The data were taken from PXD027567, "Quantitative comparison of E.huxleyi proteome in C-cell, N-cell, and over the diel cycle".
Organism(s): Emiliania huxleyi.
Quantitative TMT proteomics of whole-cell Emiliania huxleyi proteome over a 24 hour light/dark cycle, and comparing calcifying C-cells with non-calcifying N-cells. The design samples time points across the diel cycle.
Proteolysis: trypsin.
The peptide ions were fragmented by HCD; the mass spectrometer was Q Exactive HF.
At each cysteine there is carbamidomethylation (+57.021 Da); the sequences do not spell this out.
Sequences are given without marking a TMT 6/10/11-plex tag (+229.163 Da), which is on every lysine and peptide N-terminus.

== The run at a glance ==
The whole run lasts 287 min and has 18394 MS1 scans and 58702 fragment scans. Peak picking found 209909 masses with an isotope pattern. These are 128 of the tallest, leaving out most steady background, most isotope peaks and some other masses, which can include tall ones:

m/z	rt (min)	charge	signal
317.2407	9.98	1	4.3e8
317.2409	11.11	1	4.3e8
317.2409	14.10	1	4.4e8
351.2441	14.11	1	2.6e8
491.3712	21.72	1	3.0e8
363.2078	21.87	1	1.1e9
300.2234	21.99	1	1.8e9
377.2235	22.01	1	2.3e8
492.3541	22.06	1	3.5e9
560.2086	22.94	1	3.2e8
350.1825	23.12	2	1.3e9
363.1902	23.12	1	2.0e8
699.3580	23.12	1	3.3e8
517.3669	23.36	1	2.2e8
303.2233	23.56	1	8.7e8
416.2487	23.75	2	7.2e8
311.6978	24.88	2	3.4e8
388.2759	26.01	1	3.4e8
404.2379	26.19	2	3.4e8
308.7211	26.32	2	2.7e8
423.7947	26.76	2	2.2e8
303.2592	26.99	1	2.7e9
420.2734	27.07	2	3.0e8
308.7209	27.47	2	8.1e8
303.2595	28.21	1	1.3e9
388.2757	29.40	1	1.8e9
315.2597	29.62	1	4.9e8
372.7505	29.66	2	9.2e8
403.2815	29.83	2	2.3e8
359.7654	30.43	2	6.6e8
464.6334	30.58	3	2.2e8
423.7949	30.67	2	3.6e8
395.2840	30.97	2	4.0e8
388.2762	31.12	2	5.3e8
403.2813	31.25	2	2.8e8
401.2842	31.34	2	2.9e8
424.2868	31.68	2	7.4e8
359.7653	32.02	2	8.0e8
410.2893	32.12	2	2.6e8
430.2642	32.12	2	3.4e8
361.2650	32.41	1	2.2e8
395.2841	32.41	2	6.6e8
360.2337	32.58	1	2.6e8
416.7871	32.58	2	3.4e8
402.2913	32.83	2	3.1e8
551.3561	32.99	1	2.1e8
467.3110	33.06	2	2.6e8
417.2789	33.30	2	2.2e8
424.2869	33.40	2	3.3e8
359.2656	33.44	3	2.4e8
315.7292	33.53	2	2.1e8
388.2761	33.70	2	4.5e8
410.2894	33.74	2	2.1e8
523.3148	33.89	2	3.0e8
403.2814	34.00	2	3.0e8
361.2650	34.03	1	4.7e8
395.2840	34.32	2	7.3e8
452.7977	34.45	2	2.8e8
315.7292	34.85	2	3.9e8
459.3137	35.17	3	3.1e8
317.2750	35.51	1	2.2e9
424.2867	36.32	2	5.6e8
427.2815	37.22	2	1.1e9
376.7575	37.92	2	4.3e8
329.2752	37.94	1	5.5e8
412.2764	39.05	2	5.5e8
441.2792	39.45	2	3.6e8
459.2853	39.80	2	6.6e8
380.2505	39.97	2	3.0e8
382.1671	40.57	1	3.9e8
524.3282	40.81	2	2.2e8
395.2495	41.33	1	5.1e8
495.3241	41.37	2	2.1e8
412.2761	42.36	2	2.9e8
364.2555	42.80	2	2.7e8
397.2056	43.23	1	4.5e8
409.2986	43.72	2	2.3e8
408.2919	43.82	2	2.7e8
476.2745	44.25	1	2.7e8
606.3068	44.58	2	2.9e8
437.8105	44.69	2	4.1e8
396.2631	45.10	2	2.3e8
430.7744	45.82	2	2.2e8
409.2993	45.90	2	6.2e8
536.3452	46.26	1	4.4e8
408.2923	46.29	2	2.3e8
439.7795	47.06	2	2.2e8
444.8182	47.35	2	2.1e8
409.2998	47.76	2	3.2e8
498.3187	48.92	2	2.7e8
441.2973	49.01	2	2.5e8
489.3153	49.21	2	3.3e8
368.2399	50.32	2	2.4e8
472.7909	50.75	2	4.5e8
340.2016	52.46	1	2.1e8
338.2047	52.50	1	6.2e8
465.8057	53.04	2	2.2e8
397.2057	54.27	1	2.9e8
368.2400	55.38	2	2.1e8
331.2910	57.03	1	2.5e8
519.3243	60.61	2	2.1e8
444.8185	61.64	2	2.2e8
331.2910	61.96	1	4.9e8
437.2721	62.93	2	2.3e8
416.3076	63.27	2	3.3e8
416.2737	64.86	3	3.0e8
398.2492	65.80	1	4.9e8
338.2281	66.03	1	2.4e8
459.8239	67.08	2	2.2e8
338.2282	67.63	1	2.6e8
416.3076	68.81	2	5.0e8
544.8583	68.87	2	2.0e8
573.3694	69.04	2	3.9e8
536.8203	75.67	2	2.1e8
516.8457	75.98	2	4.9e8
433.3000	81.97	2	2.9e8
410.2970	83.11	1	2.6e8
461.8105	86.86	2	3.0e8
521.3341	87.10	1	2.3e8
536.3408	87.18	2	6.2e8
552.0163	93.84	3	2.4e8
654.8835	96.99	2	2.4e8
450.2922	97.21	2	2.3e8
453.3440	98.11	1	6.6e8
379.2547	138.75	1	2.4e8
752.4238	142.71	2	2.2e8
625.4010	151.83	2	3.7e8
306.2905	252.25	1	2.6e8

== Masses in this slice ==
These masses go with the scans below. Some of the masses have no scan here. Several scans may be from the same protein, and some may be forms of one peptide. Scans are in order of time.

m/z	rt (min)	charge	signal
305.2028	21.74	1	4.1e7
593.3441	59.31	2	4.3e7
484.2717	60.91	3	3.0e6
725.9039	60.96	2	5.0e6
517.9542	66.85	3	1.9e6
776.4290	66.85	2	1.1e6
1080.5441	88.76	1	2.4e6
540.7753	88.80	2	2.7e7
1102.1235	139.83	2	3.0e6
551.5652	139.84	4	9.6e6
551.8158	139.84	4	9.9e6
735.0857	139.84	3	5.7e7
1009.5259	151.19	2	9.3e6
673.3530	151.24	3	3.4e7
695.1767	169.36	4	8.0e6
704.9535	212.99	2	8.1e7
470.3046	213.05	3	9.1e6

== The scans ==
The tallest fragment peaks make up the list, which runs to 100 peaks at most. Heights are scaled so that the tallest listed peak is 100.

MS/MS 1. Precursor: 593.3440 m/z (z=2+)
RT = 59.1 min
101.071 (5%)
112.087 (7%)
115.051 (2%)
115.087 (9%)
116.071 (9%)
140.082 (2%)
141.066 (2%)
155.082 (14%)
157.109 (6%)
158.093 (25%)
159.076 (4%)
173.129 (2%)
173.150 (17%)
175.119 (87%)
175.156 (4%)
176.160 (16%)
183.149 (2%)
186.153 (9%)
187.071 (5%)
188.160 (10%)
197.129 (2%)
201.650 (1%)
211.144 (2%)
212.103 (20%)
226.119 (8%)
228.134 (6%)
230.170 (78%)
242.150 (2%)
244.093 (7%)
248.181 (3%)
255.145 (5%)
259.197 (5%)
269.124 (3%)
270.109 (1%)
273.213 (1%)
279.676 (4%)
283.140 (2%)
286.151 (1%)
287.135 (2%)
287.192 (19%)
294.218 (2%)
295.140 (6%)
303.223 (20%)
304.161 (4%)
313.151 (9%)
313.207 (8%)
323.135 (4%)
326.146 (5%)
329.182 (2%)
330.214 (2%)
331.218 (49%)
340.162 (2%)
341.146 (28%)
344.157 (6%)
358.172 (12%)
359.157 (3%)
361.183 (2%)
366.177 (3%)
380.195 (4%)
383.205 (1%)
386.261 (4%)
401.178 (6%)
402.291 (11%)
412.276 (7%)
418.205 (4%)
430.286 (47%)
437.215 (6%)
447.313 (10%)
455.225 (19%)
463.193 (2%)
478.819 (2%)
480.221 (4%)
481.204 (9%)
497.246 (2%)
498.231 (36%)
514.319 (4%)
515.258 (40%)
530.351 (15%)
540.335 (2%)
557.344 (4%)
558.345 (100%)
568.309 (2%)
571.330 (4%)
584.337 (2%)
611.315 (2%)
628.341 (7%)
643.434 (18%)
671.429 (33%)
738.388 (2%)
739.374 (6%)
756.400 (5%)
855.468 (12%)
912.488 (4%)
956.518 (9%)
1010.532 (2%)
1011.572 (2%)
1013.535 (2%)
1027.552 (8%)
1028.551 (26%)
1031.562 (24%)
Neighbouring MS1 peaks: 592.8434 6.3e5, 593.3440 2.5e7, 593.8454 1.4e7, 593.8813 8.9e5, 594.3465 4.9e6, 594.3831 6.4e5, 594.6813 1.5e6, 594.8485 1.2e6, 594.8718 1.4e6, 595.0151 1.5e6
Annotation:
175.12	y1 +R
304.16	y2 +E
361.18	y3 +G
418.21	y4 +G
515.26	y5 +P
628.34	y6 +L
756.40	y7 +Q
855.47	y8 +V
331.22	b1 +T
430.29	b2 +V
558.35	b3 +Q
671.43	b4 +L
1011.57	b8
157.11	y1-H2O
158.09	y1-NH3
286.15	y2-H2O
287.14	y2-NH3
344.16	y3-NH3
401.18	y4-NH3
497.25	y5-H2O
498.23	y5-NH3
611.32	y6-NH3
738.39	y7-H2O
739.37	y7-NH3
412.28	b2-H2O
540.34	b3-H2O
303.22	a1
402.29	a2
530.35	a3
643.43	a4
584.34	parent-H2O++
115.05	int. GG
155.08	int. PG
159.08	int. GE-CO
183.15	int. LP-CO
187.07	int. GE
211.14	int. LP
212.10	int. PGG
228.13	int. VQ
242.15	int. QL
244.09	int. GGE
341.15	int. PGGE
101.07	imm Q
112.09	imm R-NH3
230.17	tag ion
Best hit: TVQLPGGER
How sure: near certain

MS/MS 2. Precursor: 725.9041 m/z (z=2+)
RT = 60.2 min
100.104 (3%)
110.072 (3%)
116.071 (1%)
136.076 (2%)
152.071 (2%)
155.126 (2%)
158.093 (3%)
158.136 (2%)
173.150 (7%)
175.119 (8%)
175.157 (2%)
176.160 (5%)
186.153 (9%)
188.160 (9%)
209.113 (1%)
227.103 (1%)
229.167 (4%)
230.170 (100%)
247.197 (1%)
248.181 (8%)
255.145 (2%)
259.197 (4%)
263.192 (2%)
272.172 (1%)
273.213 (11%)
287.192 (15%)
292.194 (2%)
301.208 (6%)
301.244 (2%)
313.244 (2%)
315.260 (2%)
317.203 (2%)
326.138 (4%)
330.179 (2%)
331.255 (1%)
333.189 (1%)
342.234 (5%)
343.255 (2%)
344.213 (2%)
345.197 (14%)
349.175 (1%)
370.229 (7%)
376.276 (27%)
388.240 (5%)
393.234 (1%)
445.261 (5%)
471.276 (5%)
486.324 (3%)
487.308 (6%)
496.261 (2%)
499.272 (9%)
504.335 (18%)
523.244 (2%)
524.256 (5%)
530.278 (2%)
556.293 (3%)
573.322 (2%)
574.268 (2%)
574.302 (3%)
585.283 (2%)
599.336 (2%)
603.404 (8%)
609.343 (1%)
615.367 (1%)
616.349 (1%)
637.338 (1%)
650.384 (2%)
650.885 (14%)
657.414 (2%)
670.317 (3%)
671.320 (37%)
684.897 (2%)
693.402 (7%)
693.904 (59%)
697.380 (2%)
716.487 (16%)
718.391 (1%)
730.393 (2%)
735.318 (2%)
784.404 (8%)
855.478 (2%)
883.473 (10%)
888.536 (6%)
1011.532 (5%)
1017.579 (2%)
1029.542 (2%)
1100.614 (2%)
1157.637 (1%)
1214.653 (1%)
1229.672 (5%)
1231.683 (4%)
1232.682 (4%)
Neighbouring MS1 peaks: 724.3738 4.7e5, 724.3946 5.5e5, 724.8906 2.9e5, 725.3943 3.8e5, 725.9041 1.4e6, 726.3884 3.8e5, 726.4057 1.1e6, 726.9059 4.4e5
Annotation:
376.28	y1 +K
504.34	y2 +Q
603.40	y3 +V
716.49	y4 +L
888.54	y6 +GD
1017.58	y7 +E
287.19	b1 +G
735.32	b5
486.32	y2-H2O
487.31	y2-NH3
1100.61	y8-CH4SO
574.30	y8-NH3++
370.23	b2-CH4SO
499.27	b3-CH4SO
556.29	b4-CH4SO
671.32	b5-CH4SO
784.40	b6-CH4SO
883.47	b7-CH4SO
1011.53	b8-CH4SO
259.20	a1
693.90	parent-CH4SO++
230.17	tag ion
Best hit: GM(+15.99)EGDLVQK
How sure: near certain

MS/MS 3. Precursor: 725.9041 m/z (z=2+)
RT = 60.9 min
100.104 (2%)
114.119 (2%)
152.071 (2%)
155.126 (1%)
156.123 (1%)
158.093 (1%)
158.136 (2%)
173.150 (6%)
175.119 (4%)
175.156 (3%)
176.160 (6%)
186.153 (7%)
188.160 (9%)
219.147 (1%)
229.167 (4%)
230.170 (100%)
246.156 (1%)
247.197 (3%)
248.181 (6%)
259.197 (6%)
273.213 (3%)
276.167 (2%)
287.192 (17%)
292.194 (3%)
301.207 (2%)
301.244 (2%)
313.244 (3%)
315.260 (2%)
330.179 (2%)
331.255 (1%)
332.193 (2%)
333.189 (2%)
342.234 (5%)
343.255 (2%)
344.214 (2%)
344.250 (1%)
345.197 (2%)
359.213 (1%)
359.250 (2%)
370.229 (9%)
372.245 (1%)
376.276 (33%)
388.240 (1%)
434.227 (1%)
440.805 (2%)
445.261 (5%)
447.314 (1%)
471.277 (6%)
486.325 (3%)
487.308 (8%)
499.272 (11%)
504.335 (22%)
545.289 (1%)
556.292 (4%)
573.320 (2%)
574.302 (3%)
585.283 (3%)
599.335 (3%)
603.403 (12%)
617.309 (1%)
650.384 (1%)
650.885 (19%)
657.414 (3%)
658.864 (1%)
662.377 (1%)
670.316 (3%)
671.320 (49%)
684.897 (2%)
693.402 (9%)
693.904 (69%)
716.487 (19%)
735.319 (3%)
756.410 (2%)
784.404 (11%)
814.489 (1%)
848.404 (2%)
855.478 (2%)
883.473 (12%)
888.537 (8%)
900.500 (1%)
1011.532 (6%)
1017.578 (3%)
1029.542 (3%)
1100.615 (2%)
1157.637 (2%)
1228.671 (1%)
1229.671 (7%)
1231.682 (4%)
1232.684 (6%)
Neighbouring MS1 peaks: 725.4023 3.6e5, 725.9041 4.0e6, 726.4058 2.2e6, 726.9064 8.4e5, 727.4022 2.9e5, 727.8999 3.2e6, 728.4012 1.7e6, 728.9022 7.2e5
The same precursor as scan 2. The peaks in common include that scan's b1, b5, y1, y2, y3, y4, y6 and y7.
Annotation:
376.28	y1 +K
504.34	y2 +Q
603.40	y3 +V
716.49	y4 +L
888.54	y6 +GD
1017.58	y7 +E
287.19	b1 +G
434.23	b2 +M(+15.99)
735.32	b5 +EGD
848.40	b6 +L
359.25	y1-NH3
486.33	y2-H2O
487.31	y2-NH3
814.49	y5-NH3
1100.62	y8-CH4SO
574.30	y8-NH3++
370.23	b2-CH4SO
499.27	b3-CH4SO
556.29	b4-CH4SO
671.32	b5-CH4SO
784.40	b6-CH4SO
883.47	b7-CH4SO
1011.53	b8-CH4SO
259.20	a1
693.90	parent-CH4SO++
230.17	tag ion
Best hit: GM(+15.99)EGDLVQK
How sure: near certain

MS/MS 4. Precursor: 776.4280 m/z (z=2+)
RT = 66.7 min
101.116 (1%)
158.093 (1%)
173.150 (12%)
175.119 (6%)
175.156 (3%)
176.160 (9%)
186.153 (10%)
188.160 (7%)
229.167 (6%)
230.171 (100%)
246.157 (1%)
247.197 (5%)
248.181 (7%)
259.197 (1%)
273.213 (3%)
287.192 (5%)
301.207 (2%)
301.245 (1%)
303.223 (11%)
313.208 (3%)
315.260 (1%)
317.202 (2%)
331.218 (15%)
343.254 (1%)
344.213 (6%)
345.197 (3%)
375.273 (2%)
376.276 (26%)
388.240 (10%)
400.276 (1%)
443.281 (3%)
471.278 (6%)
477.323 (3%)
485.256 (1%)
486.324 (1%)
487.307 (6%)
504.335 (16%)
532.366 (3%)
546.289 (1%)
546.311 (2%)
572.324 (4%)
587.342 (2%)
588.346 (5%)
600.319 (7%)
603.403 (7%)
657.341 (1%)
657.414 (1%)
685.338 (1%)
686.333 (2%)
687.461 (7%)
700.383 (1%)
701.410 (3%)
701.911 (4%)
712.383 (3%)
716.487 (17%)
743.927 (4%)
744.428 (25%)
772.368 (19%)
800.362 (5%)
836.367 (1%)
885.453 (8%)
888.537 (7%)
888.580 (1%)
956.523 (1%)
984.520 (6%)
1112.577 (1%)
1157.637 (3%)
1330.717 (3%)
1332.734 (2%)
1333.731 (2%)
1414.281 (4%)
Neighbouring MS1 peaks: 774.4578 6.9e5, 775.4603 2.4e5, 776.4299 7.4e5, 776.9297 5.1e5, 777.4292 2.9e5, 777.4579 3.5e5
Against scan 2, the neutral mass is about 101.05 Da heavier. Recurring here: scan 2's y1, y2, y3, y4 and y6. Moved by the same mass: scan 2's b1 to 388.24 (b2 here), b5 to 836.37 (b6 here).
Annotation:
376.28	y1 +K
504.34	y2 +Q
603.40	y3 +V
716.49	y4 +L
888.54	y6 +GD
331.22	b1 +T
388.24	b2 +G
836.37	b6
486.32	y2-H2O
487.31	y2-NH3
1157.64	y9-CH4SO
471.28	b3-CH4SO
600.32	b4-CH4SO
657.34	b5-CH4SO
772.37	b6-CH4SO
885.45	b7-CH4SO
984.52	b8-CH4SO
1112.58	b9-CH4SO
303.22	a1
744.43	parent-CH4SO++
230.17	tag ion
Best hit: TGM(+15.99)EGDLVQK
How sure: near certain

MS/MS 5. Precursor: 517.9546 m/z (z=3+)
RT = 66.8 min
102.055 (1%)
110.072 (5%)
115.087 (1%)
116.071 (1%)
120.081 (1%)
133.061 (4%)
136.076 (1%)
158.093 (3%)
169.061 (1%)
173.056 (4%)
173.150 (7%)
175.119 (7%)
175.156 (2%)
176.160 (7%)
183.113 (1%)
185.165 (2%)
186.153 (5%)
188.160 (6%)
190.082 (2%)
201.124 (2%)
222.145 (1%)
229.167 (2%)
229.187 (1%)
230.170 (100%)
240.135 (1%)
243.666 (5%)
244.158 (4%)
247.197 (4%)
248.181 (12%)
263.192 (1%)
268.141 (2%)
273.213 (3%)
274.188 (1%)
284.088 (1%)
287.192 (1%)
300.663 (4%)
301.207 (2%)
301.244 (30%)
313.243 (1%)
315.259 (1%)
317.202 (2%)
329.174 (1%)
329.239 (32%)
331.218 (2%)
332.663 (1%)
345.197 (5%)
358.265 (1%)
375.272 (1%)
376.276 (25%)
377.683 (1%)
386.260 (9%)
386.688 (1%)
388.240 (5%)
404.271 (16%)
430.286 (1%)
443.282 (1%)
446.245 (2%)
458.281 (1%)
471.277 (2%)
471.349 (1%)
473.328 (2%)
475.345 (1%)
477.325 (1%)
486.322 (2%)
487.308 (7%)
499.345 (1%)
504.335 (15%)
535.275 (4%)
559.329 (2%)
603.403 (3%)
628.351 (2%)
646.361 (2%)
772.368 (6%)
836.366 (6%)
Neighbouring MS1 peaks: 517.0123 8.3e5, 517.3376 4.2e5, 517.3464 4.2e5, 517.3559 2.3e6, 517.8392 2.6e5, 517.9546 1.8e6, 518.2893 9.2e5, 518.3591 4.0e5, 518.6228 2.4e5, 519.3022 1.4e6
The same neutral mass as scan 4, in a different charge state and at about the same time. Recurring here: that scan's b1, b2, b6, y1, y2 and y3.
Annotation:
376.28	y1 +K
504.34	y2 +Q
603.40	y3 +V
331.22	b1 +T
388.24	b2 +G
535.28	b3 +M(+15.99)
836.37	b6 +EGD
358.27	y1-H2O
486.32	y2-H2O
487.31	y2-NH3
244.16	y2-NH3++
471.28	b3-CH4SO
772.37	b6-CH4SO
102.06	imm E
230.17	tag ion
Best hit: TGM(+15.99)EGDLVQK
How sure: near certain

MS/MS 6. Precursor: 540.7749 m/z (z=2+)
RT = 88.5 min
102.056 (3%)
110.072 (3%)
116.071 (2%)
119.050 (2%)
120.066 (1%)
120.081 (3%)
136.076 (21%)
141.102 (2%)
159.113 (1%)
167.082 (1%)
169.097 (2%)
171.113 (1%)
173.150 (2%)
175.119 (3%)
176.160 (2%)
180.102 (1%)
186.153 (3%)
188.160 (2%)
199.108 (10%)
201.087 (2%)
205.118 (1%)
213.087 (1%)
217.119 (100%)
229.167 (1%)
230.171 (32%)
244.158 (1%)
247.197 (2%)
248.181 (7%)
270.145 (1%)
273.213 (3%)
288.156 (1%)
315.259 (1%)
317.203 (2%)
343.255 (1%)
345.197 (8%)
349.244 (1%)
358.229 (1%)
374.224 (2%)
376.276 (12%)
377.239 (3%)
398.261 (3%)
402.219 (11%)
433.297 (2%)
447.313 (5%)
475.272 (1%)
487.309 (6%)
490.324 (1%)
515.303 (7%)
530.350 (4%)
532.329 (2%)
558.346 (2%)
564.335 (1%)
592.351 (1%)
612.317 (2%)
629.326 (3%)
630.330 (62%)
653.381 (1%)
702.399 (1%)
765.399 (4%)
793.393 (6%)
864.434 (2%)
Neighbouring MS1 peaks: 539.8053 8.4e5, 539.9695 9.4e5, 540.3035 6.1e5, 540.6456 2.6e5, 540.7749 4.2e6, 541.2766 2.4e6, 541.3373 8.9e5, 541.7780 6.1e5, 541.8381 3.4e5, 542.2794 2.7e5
Annotation:
120.07	y1 +T
217.12	y2 +P
288.16	y3 +A
345.20	b1 +D
402.22	b2 +G
515.30	b3 +I
630.33	b4 +D
793.39	b5 +Y
864.43	b6 +A
102.06	y1-H2O
199.11	y2-H2O
270.15	y3-H2O
612.32	b4-H2O
317.20	a1
374.22	a2
487.31	a3
765.40	a5
141.10	int. AP-CO
169.10	int. AP
171.11	int. GI
136.08	imm Y
230.17	tag ion
Best hit: DGIDYAPT
How sure: near certain

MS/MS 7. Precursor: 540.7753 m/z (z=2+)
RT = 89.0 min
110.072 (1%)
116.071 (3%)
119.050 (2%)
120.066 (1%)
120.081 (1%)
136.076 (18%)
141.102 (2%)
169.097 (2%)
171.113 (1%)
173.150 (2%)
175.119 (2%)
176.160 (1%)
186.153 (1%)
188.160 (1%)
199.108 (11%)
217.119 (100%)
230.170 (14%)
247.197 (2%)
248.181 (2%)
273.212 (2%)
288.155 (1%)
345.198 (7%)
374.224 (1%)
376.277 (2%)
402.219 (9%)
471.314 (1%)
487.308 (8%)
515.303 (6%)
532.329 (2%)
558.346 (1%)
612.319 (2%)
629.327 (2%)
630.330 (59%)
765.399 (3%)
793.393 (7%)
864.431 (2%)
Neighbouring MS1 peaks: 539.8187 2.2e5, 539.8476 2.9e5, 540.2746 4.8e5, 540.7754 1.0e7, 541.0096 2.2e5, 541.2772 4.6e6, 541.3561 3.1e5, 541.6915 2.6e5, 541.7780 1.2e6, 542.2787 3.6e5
The same precursor as scan 6. Recurring here: scan 6's b2, b3, b4, b5, b6, y1, y2 and y3.
Annotation:
120.07	y1 +T
217.12	y2 +P
288.16	y3 +A
345.20	b1 +D
402.22	b2 +G
515.30	b3 +I
630.33	b4 +D
793.39	b5 +Y
864.43	b6 +A
199.11	y2-H2O
612.32	b4-H2O
374.22	a2
487.31	a3
765.40	a5
141.10	int. AP-CO
169.10	int. AP
171.11	int. GI
136.08	imm Y
230.17	tag ion
Best hit: DGIDYAPT
How sure: near certain

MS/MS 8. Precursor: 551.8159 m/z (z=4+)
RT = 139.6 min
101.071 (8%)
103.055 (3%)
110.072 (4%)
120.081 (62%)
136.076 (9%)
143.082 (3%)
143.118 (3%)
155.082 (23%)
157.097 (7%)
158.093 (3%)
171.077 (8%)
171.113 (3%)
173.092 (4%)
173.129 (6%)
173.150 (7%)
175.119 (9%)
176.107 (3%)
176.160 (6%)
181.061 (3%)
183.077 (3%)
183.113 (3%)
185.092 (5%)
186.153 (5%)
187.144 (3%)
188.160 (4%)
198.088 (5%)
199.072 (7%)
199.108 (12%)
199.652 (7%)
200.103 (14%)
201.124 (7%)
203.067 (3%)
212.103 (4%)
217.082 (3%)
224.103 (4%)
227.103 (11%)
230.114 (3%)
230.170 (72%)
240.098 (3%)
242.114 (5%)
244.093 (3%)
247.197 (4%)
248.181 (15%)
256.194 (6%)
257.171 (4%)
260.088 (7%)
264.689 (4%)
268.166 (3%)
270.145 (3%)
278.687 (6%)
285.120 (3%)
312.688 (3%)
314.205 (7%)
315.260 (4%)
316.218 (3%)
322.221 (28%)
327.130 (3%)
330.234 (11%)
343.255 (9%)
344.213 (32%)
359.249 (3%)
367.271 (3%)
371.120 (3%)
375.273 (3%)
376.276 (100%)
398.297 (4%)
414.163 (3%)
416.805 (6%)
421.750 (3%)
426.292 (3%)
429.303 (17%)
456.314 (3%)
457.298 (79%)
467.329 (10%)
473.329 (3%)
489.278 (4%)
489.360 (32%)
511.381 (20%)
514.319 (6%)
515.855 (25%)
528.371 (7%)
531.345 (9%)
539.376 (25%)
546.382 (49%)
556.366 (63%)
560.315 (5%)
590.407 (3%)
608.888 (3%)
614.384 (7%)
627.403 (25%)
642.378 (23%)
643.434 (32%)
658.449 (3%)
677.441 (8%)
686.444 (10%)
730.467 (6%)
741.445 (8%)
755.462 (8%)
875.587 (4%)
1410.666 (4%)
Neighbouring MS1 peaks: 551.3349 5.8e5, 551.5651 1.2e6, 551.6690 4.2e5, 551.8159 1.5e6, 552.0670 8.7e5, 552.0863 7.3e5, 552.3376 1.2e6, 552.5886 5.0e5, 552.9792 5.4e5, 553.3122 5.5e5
Annotation:
376.28	y1 +K
489.36	y2 +L
546.38	y3 +G
643.43	y4 +P
322.22	y4++
730.47	y5 +S
344.21	b1 +N
457.30	b2 +L
556.37	b3 +V
627.40	b4 +A
755.46	b5 +Q
359.25	y1-NH3
316.22	a1
429.30	a2
528.37	a3
143.12	int. VA-CO
155.08	int. PG
157.10	int. SP-CO
171.11	int. VA
173.09	int. AT
173.13	int. SI-CO
183.11	int. SI-H2O
185.09	int. SP
200.10	int. AQ
201.12	int. SI
203.07	int. SD
212.10	int. GAT-H2O
224.10	int. SPG-H2O
230.11	int. GAT
242.11	int. SPG
244.09	int. DGA
260.09	int. SDG
268.17	int. PGL
101.07	imm Q
230.17	tag ion
Best hit: NLVAQSDGATSSISPGLK selected as M+1
How sure: near certain

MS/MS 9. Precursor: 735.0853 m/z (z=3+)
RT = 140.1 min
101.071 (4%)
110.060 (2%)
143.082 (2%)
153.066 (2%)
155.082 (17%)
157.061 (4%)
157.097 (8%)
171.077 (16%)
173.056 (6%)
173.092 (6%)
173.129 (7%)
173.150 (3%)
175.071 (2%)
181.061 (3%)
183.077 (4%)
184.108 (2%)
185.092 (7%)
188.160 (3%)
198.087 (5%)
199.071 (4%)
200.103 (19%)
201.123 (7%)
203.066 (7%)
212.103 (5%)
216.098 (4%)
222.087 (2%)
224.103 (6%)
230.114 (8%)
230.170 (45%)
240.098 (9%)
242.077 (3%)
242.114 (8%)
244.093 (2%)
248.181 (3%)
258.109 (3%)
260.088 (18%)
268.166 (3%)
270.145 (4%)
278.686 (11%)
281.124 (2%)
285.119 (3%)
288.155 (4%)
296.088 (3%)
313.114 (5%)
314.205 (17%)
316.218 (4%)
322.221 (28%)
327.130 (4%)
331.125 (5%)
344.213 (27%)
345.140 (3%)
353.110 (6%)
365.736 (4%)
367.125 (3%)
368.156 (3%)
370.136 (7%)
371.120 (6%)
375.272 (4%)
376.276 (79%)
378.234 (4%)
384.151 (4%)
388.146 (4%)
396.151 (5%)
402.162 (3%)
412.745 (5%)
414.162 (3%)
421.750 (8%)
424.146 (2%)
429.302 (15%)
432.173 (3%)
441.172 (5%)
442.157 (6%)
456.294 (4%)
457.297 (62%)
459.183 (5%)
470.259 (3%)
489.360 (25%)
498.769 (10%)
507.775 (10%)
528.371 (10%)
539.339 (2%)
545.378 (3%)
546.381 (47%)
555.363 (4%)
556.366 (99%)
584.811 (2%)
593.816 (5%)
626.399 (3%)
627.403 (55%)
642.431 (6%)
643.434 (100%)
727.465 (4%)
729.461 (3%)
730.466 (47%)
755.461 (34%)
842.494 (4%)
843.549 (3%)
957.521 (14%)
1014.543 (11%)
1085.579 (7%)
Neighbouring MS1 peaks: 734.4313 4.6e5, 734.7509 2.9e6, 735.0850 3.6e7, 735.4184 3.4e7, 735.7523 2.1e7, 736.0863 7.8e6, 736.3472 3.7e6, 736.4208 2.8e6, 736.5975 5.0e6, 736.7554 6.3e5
Annotation:
376.28	y1 +K
489.36	y2 +L
546.38	y3 +G
643.43	y4 +P
322.22	y4++
730.47	y5 +S
365.74	y5++
843.55	y6 +I
344.21	b1 +N
457.30	b2 +L
556.37	b3 +V
627.40	b4 +A
755.46	b5 +Q
842.49	b6 +S
957.52	b7 +D
1014.54	b8 +G
1085.58	b9 +A
539.34	b3-NH3
316.22	a1
429.30	a2
528.37	a3
727.47	a5
155.08	int. PG
157.06	int. SS-H2O
157.10	int. SP-CO
173.06	int. DG
173.09	int. AT
173.13	int. SI-CO
175.07	int. SS
185.09	int. SP
198.09	int. QS-H2O
200.10	int. AQ
201.12	int. SI
203.07	int. SD
212.10	int. GAT-H2O
216.10	int. QS
224.10	int. SPG-H2O
230.11	int. GAT
242.08	int. SDG-H2O
242.11	int. SPG
244.09	int. DGA
260.09	int. SDG
268.17	int. PGL
270.15	int. SSI-H2O
288.16	int. SSI
313.11	int. QSD-H2O
331.13	int. QSD
345.14	int. DGAT
388.15	int. QSDG
402.16	int. AQSD
101.07	imm Q
230.17	tag ion
Best hit: NLVAQSDGATSSISPGLK
How sure: near certain

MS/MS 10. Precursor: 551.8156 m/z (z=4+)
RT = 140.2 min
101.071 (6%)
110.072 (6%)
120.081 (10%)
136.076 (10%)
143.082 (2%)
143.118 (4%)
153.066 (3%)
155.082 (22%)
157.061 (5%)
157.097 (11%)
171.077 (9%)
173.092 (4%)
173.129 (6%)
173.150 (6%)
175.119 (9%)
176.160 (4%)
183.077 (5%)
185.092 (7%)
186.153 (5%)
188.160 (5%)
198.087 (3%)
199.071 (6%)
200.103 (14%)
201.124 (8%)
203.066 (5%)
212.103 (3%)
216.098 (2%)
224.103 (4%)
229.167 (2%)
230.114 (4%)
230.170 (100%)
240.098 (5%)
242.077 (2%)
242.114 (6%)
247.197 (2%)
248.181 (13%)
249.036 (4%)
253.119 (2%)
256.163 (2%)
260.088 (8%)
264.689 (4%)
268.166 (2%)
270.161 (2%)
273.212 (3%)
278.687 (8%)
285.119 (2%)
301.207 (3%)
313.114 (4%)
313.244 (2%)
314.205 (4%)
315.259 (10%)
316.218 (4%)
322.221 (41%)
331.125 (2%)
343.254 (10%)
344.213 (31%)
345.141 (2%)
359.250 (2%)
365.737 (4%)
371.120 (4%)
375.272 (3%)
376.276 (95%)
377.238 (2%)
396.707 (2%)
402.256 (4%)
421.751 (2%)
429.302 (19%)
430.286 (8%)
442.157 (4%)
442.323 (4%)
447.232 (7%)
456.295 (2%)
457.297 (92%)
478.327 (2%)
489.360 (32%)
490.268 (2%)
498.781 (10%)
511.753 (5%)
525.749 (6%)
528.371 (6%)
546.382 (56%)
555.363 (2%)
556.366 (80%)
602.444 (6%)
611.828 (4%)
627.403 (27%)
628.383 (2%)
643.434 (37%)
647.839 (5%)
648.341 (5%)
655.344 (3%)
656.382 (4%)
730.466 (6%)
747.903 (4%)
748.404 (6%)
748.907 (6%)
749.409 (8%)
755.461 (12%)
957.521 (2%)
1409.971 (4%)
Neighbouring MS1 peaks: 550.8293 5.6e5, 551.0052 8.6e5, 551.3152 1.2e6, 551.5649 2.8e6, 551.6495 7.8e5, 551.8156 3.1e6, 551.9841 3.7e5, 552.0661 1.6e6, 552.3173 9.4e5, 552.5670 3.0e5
Annotation:
376.28	y1 +K
489.36	y2 +L
546.38	y3 +G
643.43	y4 +P
322.22	y4++
730.47	y5 +S
365.74	y5++
344.21	b1 +N
457.30	b2 +L
556.37	b3 +V
627.40	b4 +A
755.46	b5 +Q
957.52	b7 +SD
359.25	y1-NH3
316.22	a1
429.30	a2
528.37	a3
155.08	int. PG
157.10	int. SP-CO
173.09	int. AT
173.13	int. SI-CO
185.09	int. SP
198.09	int. QS-H2O
200.10	int. AQ
201.12	int. SI
203.07	int. SD
212.10	int. GAT-H2O
216.10	int. QS
224.10	int. SPG-H2O
230.11	int. GAT
242.08	int. SDG-H2O
242.11	int. SPG
260.09	int. SDG
268.17	int. PGL
313.11	int. QSD-H2O
331.13	int. QSD
345.14	int. DGAT
101.07	imm Q
230.17	tag ion
Best hit: NLVAQSDGATSSISPGLK selected as M+1
How sure: near certain

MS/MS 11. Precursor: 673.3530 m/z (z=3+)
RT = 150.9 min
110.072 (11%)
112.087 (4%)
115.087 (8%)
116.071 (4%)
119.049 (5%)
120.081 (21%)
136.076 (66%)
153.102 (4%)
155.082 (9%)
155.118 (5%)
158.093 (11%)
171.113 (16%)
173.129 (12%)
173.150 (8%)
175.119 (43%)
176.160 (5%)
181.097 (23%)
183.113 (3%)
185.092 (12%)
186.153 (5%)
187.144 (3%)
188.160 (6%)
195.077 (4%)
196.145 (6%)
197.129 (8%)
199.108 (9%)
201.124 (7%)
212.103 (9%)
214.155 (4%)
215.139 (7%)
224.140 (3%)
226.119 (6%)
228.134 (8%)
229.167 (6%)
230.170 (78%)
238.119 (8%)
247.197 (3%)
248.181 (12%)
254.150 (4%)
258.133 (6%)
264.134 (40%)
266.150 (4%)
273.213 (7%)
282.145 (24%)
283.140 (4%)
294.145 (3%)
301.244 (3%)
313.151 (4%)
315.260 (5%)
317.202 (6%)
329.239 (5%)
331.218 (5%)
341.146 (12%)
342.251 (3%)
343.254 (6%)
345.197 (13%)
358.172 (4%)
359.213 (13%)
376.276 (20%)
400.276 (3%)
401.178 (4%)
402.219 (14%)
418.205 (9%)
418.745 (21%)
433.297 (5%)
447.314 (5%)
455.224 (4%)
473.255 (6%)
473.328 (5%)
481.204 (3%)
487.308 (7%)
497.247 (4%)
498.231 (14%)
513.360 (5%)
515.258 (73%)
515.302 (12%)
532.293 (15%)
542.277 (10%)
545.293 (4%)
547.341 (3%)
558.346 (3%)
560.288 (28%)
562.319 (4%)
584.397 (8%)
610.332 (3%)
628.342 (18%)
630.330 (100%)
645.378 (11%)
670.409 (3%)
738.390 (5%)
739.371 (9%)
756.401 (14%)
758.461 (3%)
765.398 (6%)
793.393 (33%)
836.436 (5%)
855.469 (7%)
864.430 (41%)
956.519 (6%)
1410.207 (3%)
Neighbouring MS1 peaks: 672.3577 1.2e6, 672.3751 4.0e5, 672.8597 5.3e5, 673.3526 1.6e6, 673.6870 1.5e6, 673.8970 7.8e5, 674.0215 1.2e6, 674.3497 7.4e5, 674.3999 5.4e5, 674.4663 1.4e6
Compared with scan 1, this peptide measures about 832.36 Da heavier. Recurring here: scan 1's y1, y4, y5, y6, y7 and y8.
Annotation:
175.12	y1 +R
181.10	y3++ +GE
418.21	y4 +G
515.26	y5 +P
258.13	y5++
628.34	y6 +L
756.40	y7 +Q
855.47	y8 +V
956.52	y9 +T
345.20	b1 +D
402.22	b2 +G
515.30	b3 +I
630.33	b4 +D
793.39	b5 +Y
864.43	b6 +A
158.09	y1-NH3
401.18	y4-NH3
497.25	y5-H2O
498.23	y5-NH3
610.33	y6-H2O
738.39	y7-H2O
739.37	y7-NH3
317.20	a1
487.31	a3
765.40	a5
836.44	a6
155.08	int. PG
171.11	int. GI
173.13	int. TV-CO
183.11	int. TV-H2O
199.11	int. PT
201.12	int. TV
212.10	int. PGG
228.13	int. VQ
341.15	int. PGGE
112.09	imm R-NH3
136.08	imm Y
230.17	tag ion
Best hit: DGIDYAPTTVQLPGGER
How sure: near certain

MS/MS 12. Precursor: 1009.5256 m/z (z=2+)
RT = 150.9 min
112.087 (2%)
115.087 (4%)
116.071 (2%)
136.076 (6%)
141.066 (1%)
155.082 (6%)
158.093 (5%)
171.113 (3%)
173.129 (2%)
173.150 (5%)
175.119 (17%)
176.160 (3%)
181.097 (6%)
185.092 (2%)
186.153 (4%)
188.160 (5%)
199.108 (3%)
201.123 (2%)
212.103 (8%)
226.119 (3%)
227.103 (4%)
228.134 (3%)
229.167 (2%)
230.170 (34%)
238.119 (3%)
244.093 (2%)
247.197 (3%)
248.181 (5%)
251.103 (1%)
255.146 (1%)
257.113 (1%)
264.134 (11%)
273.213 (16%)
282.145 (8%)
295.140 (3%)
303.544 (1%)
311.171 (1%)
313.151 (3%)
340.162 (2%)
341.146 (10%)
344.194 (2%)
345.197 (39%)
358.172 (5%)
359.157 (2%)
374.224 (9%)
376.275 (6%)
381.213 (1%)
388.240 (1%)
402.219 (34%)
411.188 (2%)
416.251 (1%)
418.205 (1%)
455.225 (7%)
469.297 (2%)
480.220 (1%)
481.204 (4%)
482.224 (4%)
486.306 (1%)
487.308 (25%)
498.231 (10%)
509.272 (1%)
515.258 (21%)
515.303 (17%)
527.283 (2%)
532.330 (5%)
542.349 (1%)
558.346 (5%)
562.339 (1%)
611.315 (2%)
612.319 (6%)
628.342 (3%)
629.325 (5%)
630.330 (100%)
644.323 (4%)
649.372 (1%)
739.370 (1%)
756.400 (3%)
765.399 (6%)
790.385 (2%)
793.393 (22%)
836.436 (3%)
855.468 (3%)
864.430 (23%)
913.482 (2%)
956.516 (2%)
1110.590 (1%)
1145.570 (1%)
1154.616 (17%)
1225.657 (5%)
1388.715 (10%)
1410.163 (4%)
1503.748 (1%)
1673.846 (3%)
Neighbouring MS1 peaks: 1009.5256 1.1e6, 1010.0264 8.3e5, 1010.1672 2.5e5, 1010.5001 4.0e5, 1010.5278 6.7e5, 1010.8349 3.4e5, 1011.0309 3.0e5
The same neutral mass as scan 11, in a different charge state and at about the same time. Recurring here: that scan's b6, y1, y4, y5, y6, y7, y8 and y9.
Annotation:
175.12	y1 +R
418.21	y4 +GGE
515.26	y5 +P
628.34	y6 +L
756.40	y7 +Q
855.47	y8 +V
956.52	y9 +T
1154.62	y11 +PT
1225.66	y12 +A
1388.72	y13 +Y
1503.75	y14 +D
1673.85	y16 +GI
345.20	b1 +D
402.22	b2 +G
515.30	b3 +I
630.33	b4 +D
793.39	b5 +Y
864.43	b6 +A
158.09	y1-NH3
498.23	y5-NH3
611.32	y6-NH3
739.37	y7-NH3
612.32	b4-H2O
1145.57	b9-H2O
374.22	a2
487.31	a3
765.40	a5
836.44	a6
155.08	int. PG
171.11	int. GI
173.13	int. TV-CO
181.10	int. PT-H2O
199.11	int. PT
201.12	int. TV
212.10	int. PGG
228.13	int. VQ
244.09	int. GGE
341.15	int. PGGE
527.28	int. PTTVQ
112.09	imm R-NH3
136.08	imm Y
230.17	tag ion
Best hit: DGIDYAPTTVQLPGGER
How sure: near certain

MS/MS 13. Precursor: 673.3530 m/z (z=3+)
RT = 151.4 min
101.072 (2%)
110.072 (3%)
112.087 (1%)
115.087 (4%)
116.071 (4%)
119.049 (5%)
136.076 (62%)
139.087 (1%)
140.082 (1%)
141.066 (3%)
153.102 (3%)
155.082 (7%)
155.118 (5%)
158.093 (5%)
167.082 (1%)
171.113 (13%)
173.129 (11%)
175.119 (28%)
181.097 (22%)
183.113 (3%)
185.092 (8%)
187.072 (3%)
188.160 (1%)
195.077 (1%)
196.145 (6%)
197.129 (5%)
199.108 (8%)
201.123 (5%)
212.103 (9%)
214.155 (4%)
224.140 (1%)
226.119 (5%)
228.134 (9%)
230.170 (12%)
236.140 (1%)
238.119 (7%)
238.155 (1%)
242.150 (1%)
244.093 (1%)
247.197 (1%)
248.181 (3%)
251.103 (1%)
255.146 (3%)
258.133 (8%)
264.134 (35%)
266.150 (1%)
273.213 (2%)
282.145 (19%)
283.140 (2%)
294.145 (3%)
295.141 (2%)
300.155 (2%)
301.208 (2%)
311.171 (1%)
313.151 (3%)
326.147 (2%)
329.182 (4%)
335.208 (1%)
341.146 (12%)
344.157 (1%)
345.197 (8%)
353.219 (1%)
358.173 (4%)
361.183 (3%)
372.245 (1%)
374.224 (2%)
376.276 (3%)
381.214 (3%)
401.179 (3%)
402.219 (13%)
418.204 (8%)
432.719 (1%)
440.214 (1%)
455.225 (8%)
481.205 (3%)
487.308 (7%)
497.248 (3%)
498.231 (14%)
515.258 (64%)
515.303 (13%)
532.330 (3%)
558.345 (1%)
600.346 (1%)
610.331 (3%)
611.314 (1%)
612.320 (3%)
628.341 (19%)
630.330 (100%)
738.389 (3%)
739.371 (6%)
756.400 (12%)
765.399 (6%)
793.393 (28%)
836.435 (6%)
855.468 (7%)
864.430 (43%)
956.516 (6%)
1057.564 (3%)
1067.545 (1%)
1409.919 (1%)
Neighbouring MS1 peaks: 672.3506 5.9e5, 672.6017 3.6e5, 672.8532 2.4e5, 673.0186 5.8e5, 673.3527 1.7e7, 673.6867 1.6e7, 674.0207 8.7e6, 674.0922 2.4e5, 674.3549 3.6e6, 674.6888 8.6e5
Same precursor as scan 11. The peaks in common include that scan's y3++, y4, y5, y5++, y6, y7, y8 and y9.
Annotation:
175.12	y1 +R
361.18	y3 +GE
181.10	y3++
418.20	y4 +G
515.26	y5 +P
258.13	y5++
628.34	y6 +L
756.40	y7 +Q
855.47	y8 +V
956.52	y9 +T
1057.56	y10 +T
345.20	b1 +D
402.22	b2 +G
515.30	b3 +I
630.33	b4 +D
793.39	b5 +Y
864.43	b6 +A
158.09	y1-NH3
344.16	y3-NH3
401.18	y4-NH3
497.25	y5-H2O
498.23	y5-NH3
610.33	y6-H2O
611.31	y6-NH3
738.39	y7-H2O
739.37	y7-NH3
612.32	b4-H2O
374.22	a2
487.31	a3
765.40	a5
836.44	a6
155.08	int. PG
171.11	int. GI
173.13	int. TV-CO
183.11	int. TV-H2O
187.07	int. GE
199.11	int. PT
201.12	int. TV
212.10	int. PGG
214.16	int. QL-CO
228.13	int. VQ
242.15	int. QL
244.09	int. GGE
282.15	int. PTT-H2O
300.16	int. PTT
311.17	int. TVQ-H2O
329.18	int. TVQ
341.15	int. PGGE
101.07	imm Q
112.09	imm R-NH3
136.08	imm Y
230.17	tag ion
Best hit: DGIDYAPTTVQLPGGER
How sure: near certain

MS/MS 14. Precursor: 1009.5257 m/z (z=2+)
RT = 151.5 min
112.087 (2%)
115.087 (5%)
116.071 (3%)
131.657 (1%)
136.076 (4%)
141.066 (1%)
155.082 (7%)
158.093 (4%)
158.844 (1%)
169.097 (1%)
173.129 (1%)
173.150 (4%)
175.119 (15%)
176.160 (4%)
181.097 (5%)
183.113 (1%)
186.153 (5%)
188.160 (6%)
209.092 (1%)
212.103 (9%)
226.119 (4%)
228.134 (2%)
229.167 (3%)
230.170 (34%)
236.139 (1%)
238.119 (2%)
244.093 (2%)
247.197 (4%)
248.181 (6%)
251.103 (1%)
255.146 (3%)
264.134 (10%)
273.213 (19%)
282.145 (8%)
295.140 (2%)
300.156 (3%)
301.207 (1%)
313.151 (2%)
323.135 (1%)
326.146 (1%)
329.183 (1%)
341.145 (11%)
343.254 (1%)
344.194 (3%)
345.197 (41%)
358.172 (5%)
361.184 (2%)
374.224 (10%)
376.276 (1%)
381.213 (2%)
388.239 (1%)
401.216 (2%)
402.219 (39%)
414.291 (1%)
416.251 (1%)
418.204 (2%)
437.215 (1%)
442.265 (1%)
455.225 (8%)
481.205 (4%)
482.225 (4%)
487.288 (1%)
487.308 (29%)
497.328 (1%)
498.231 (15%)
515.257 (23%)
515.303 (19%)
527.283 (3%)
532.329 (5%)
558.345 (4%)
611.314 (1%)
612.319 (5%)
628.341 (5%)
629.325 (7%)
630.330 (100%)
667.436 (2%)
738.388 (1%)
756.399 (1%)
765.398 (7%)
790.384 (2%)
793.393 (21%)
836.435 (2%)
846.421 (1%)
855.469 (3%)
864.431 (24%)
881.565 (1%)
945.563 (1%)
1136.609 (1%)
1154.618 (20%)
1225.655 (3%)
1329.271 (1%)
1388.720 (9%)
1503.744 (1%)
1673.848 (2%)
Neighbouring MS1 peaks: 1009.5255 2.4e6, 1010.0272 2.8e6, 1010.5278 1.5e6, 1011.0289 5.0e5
The same precursor as scan 12. Shared peaks include scan 12's y6, y7, y8, y11, y12, y13, y14 and y16.
Annotation:
175.12	y1 +R
361.18	y3 +GE
418.20	y4 +G
515.26	y5 +P
628.34	y6 +L
756.40	y7 +Q
855.47	y8 +V
1154.62	y11 +PTT
1225.66	y12 +A
1388.72	y13 +Y
1503.74	y14 +D
1673.85	y16 +GI
345.20	b1 +D
402.22	b2 +G
515.30	b3 +I
630.33	b4 +D
793.39	b5 +Y
864.43	b6 +A
158.09	y1-NH3
498.23	y5-NH3
611.31	y6-NH3
738.39	y7-H2O
1136.61	y11-H2O
612.32	b4-H2O
846.42	b6-H2O
374.22	a2
487.31	a3
765.40	a5
836.44	a6
155.08	int. PG
169.10	int. AP
212.10	int. PGG
228.13	int. VQ
244.09	int. GGE
282.15	int. PTT-H2O
300.16	int. PTT
329.18	int. TVQ
341.15	int. PGGE
442.27	int. TVQL
527.28	int. PTTVQ
112.09	imm R-NH3
136.08	imm Y
230.17	tag ion
Best hit: DGIDYAPTTVQLPGGER
How sure: near certain

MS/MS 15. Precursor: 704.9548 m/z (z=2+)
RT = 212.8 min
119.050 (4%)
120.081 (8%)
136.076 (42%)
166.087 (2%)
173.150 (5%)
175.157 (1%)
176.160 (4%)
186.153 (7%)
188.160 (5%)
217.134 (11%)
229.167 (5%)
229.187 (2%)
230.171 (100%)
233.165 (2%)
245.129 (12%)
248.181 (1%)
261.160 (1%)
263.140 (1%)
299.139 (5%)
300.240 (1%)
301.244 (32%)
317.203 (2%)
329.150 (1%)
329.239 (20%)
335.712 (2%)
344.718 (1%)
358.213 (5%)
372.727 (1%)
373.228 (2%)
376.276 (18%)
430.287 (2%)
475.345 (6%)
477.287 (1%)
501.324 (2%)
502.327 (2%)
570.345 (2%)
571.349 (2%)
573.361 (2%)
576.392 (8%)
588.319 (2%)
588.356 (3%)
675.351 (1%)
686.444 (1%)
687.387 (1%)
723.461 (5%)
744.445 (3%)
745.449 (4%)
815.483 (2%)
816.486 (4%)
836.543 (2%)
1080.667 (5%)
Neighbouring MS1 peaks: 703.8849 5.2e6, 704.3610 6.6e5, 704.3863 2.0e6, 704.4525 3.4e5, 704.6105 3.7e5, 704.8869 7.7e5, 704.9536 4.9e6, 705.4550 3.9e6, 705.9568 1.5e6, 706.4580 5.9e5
Annotation:
376.28	y1 +K
475.35	y2 +V
576.39	y3 +T
723.46	y4 +F
836.54	y5 +L
1080.67	y7 +PF
329.24	b1 +V
573.36	b3 +PF
686.44	b4 +L
301.24	a1
358.21	int. PFL
120.08	imm F
230.17	tag ion
Best hit: VPFLFTVK
How sure: near certain

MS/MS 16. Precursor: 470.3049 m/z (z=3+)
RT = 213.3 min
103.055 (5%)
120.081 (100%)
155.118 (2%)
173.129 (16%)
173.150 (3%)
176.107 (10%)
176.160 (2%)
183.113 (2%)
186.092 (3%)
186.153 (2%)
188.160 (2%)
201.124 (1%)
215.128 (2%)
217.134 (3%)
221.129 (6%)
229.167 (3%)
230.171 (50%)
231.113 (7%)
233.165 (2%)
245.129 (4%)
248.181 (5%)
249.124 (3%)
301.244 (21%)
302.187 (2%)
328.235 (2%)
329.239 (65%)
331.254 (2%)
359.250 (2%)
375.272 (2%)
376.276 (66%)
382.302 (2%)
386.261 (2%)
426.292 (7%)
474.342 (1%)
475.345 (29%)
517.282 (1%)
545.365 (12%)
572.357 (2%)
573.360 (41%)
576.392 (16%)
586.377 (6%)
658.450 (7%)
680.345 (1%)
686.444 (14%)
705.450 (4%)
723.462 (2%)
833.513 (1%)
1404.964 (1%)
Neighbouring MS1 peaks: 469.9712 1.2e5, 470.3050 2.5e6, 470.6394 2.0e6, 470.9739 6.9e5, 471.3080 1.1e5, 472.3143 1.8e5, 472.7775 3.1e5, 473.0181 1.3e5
Same neutral mass as scan 15, at another charge. Recurring here: scan 15's b1, b3, b4, y1, y2, y3 and y4.
Annotation:
376.28	y1 +K
475.35	y2 +V
576.39	y3 +T
723.46	y4 +F
329.24	b1 +V
426.29	b2 +P
573.36	b3 +F
686.44	b4 +L
833.51	b5 +F
359.25	y1-NH3
705.45	y4-H2O
301.24	a1
545.37	a3
658.45	a4
173.13	int. TV-CO
183.11	int. TV-H2O
201.12	int. TV
217.13	int. PF-CO
221.13	int. FT-CO
231.11	int. FT-H2O
245.13	int. PF
249.12	int. FT
120.08	imm F
230.17	tag ion
Best hit: VPFLFTVK
How sure: near certain

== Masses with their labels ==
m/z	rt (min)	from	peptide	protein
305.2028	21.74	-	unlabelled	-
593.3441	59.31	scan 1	TVQLPGGER	Oxygen-evolving enhancer protein 1 of photosystem II (R1D369)
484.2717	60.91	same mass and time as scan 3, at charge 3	GM(+15.99)EGDLVQK	Oxygen-evolving enhancer protein 1 of photosystem II (R1D369)
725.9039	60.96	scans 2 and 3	GM(+15.99)EGDLVQK	Oxygen-evolving enhancer protein 1 of photosystem II (R1D369)
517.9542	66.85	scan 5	TGM(+15.99)EGDLVQK	Oxygen-evolving enhancer protein 1 of photosystem II (R1D369)
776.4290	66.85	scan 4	TGM(+15.99)EGDLVQK	Oxygen-evolving enhancer protein 1 of photosystem II (R1D369)
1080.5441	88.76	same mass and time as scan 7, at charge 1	DGIDYAPT	Oxygen-evolving enhancer protein 1 of photosystem II (R1D369)
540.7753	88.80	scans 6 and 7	DGIDYAPT	Oxygen-evolving enhancer protein 1 of photosystem II (R1D369)
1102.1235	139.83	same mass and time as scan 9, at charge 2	NLVAQSDGATSSISPGLK	Oxygen-evolving enhancer protein 1 of photosystem II (R1D369)
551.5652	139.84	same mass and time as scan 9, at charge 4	NLVAQSDGATSSISPGLK	Oxygen-evolving enhancer protein 1 of photosystem II (R1D369)
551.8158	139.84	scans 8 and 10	NLVAQSDGATSSISPGLK selected as M+1	Oxygen-evolving enhancer protein 1 of photosystem II (R1D369)
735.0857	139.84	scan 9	NLVAQSDGATSSISPGLK	Oxygen-evolving enhancer protein 1 of photosystem II (R1D369)
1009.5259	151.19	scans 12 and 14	DGIDYAPTTVQLPGGER	Oxygen-evolving enhancer protein 1 of photosystem II (R1D369)
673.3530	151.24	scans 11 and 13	DGIDYAPTTVQLPGGER	Oxygen-evolving enhancer protein 1 of photosystem II (R1D369)
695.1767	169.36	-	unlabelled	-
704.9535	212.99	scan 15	VPFLFTVK	Oxygen-evolving enhancer protein 1 of photosystem II (R1D369)
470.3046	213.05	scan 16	VPFLFTVK	Oxygen-evolving enhancer protein 1 of photosystem II (R1D369)

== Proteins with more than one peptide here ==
- Scans 1, 2, 3, 4, 5, 6, 7, 8, 9, 10, 11, 12, 13, 14, 15 and 16: 7 peptides of Oxygen-evolving enhancer protein 1 of photosystem II (PSBO_2, R1D369). These scans cover residues 145-154 and 164-206 of its 314 residues.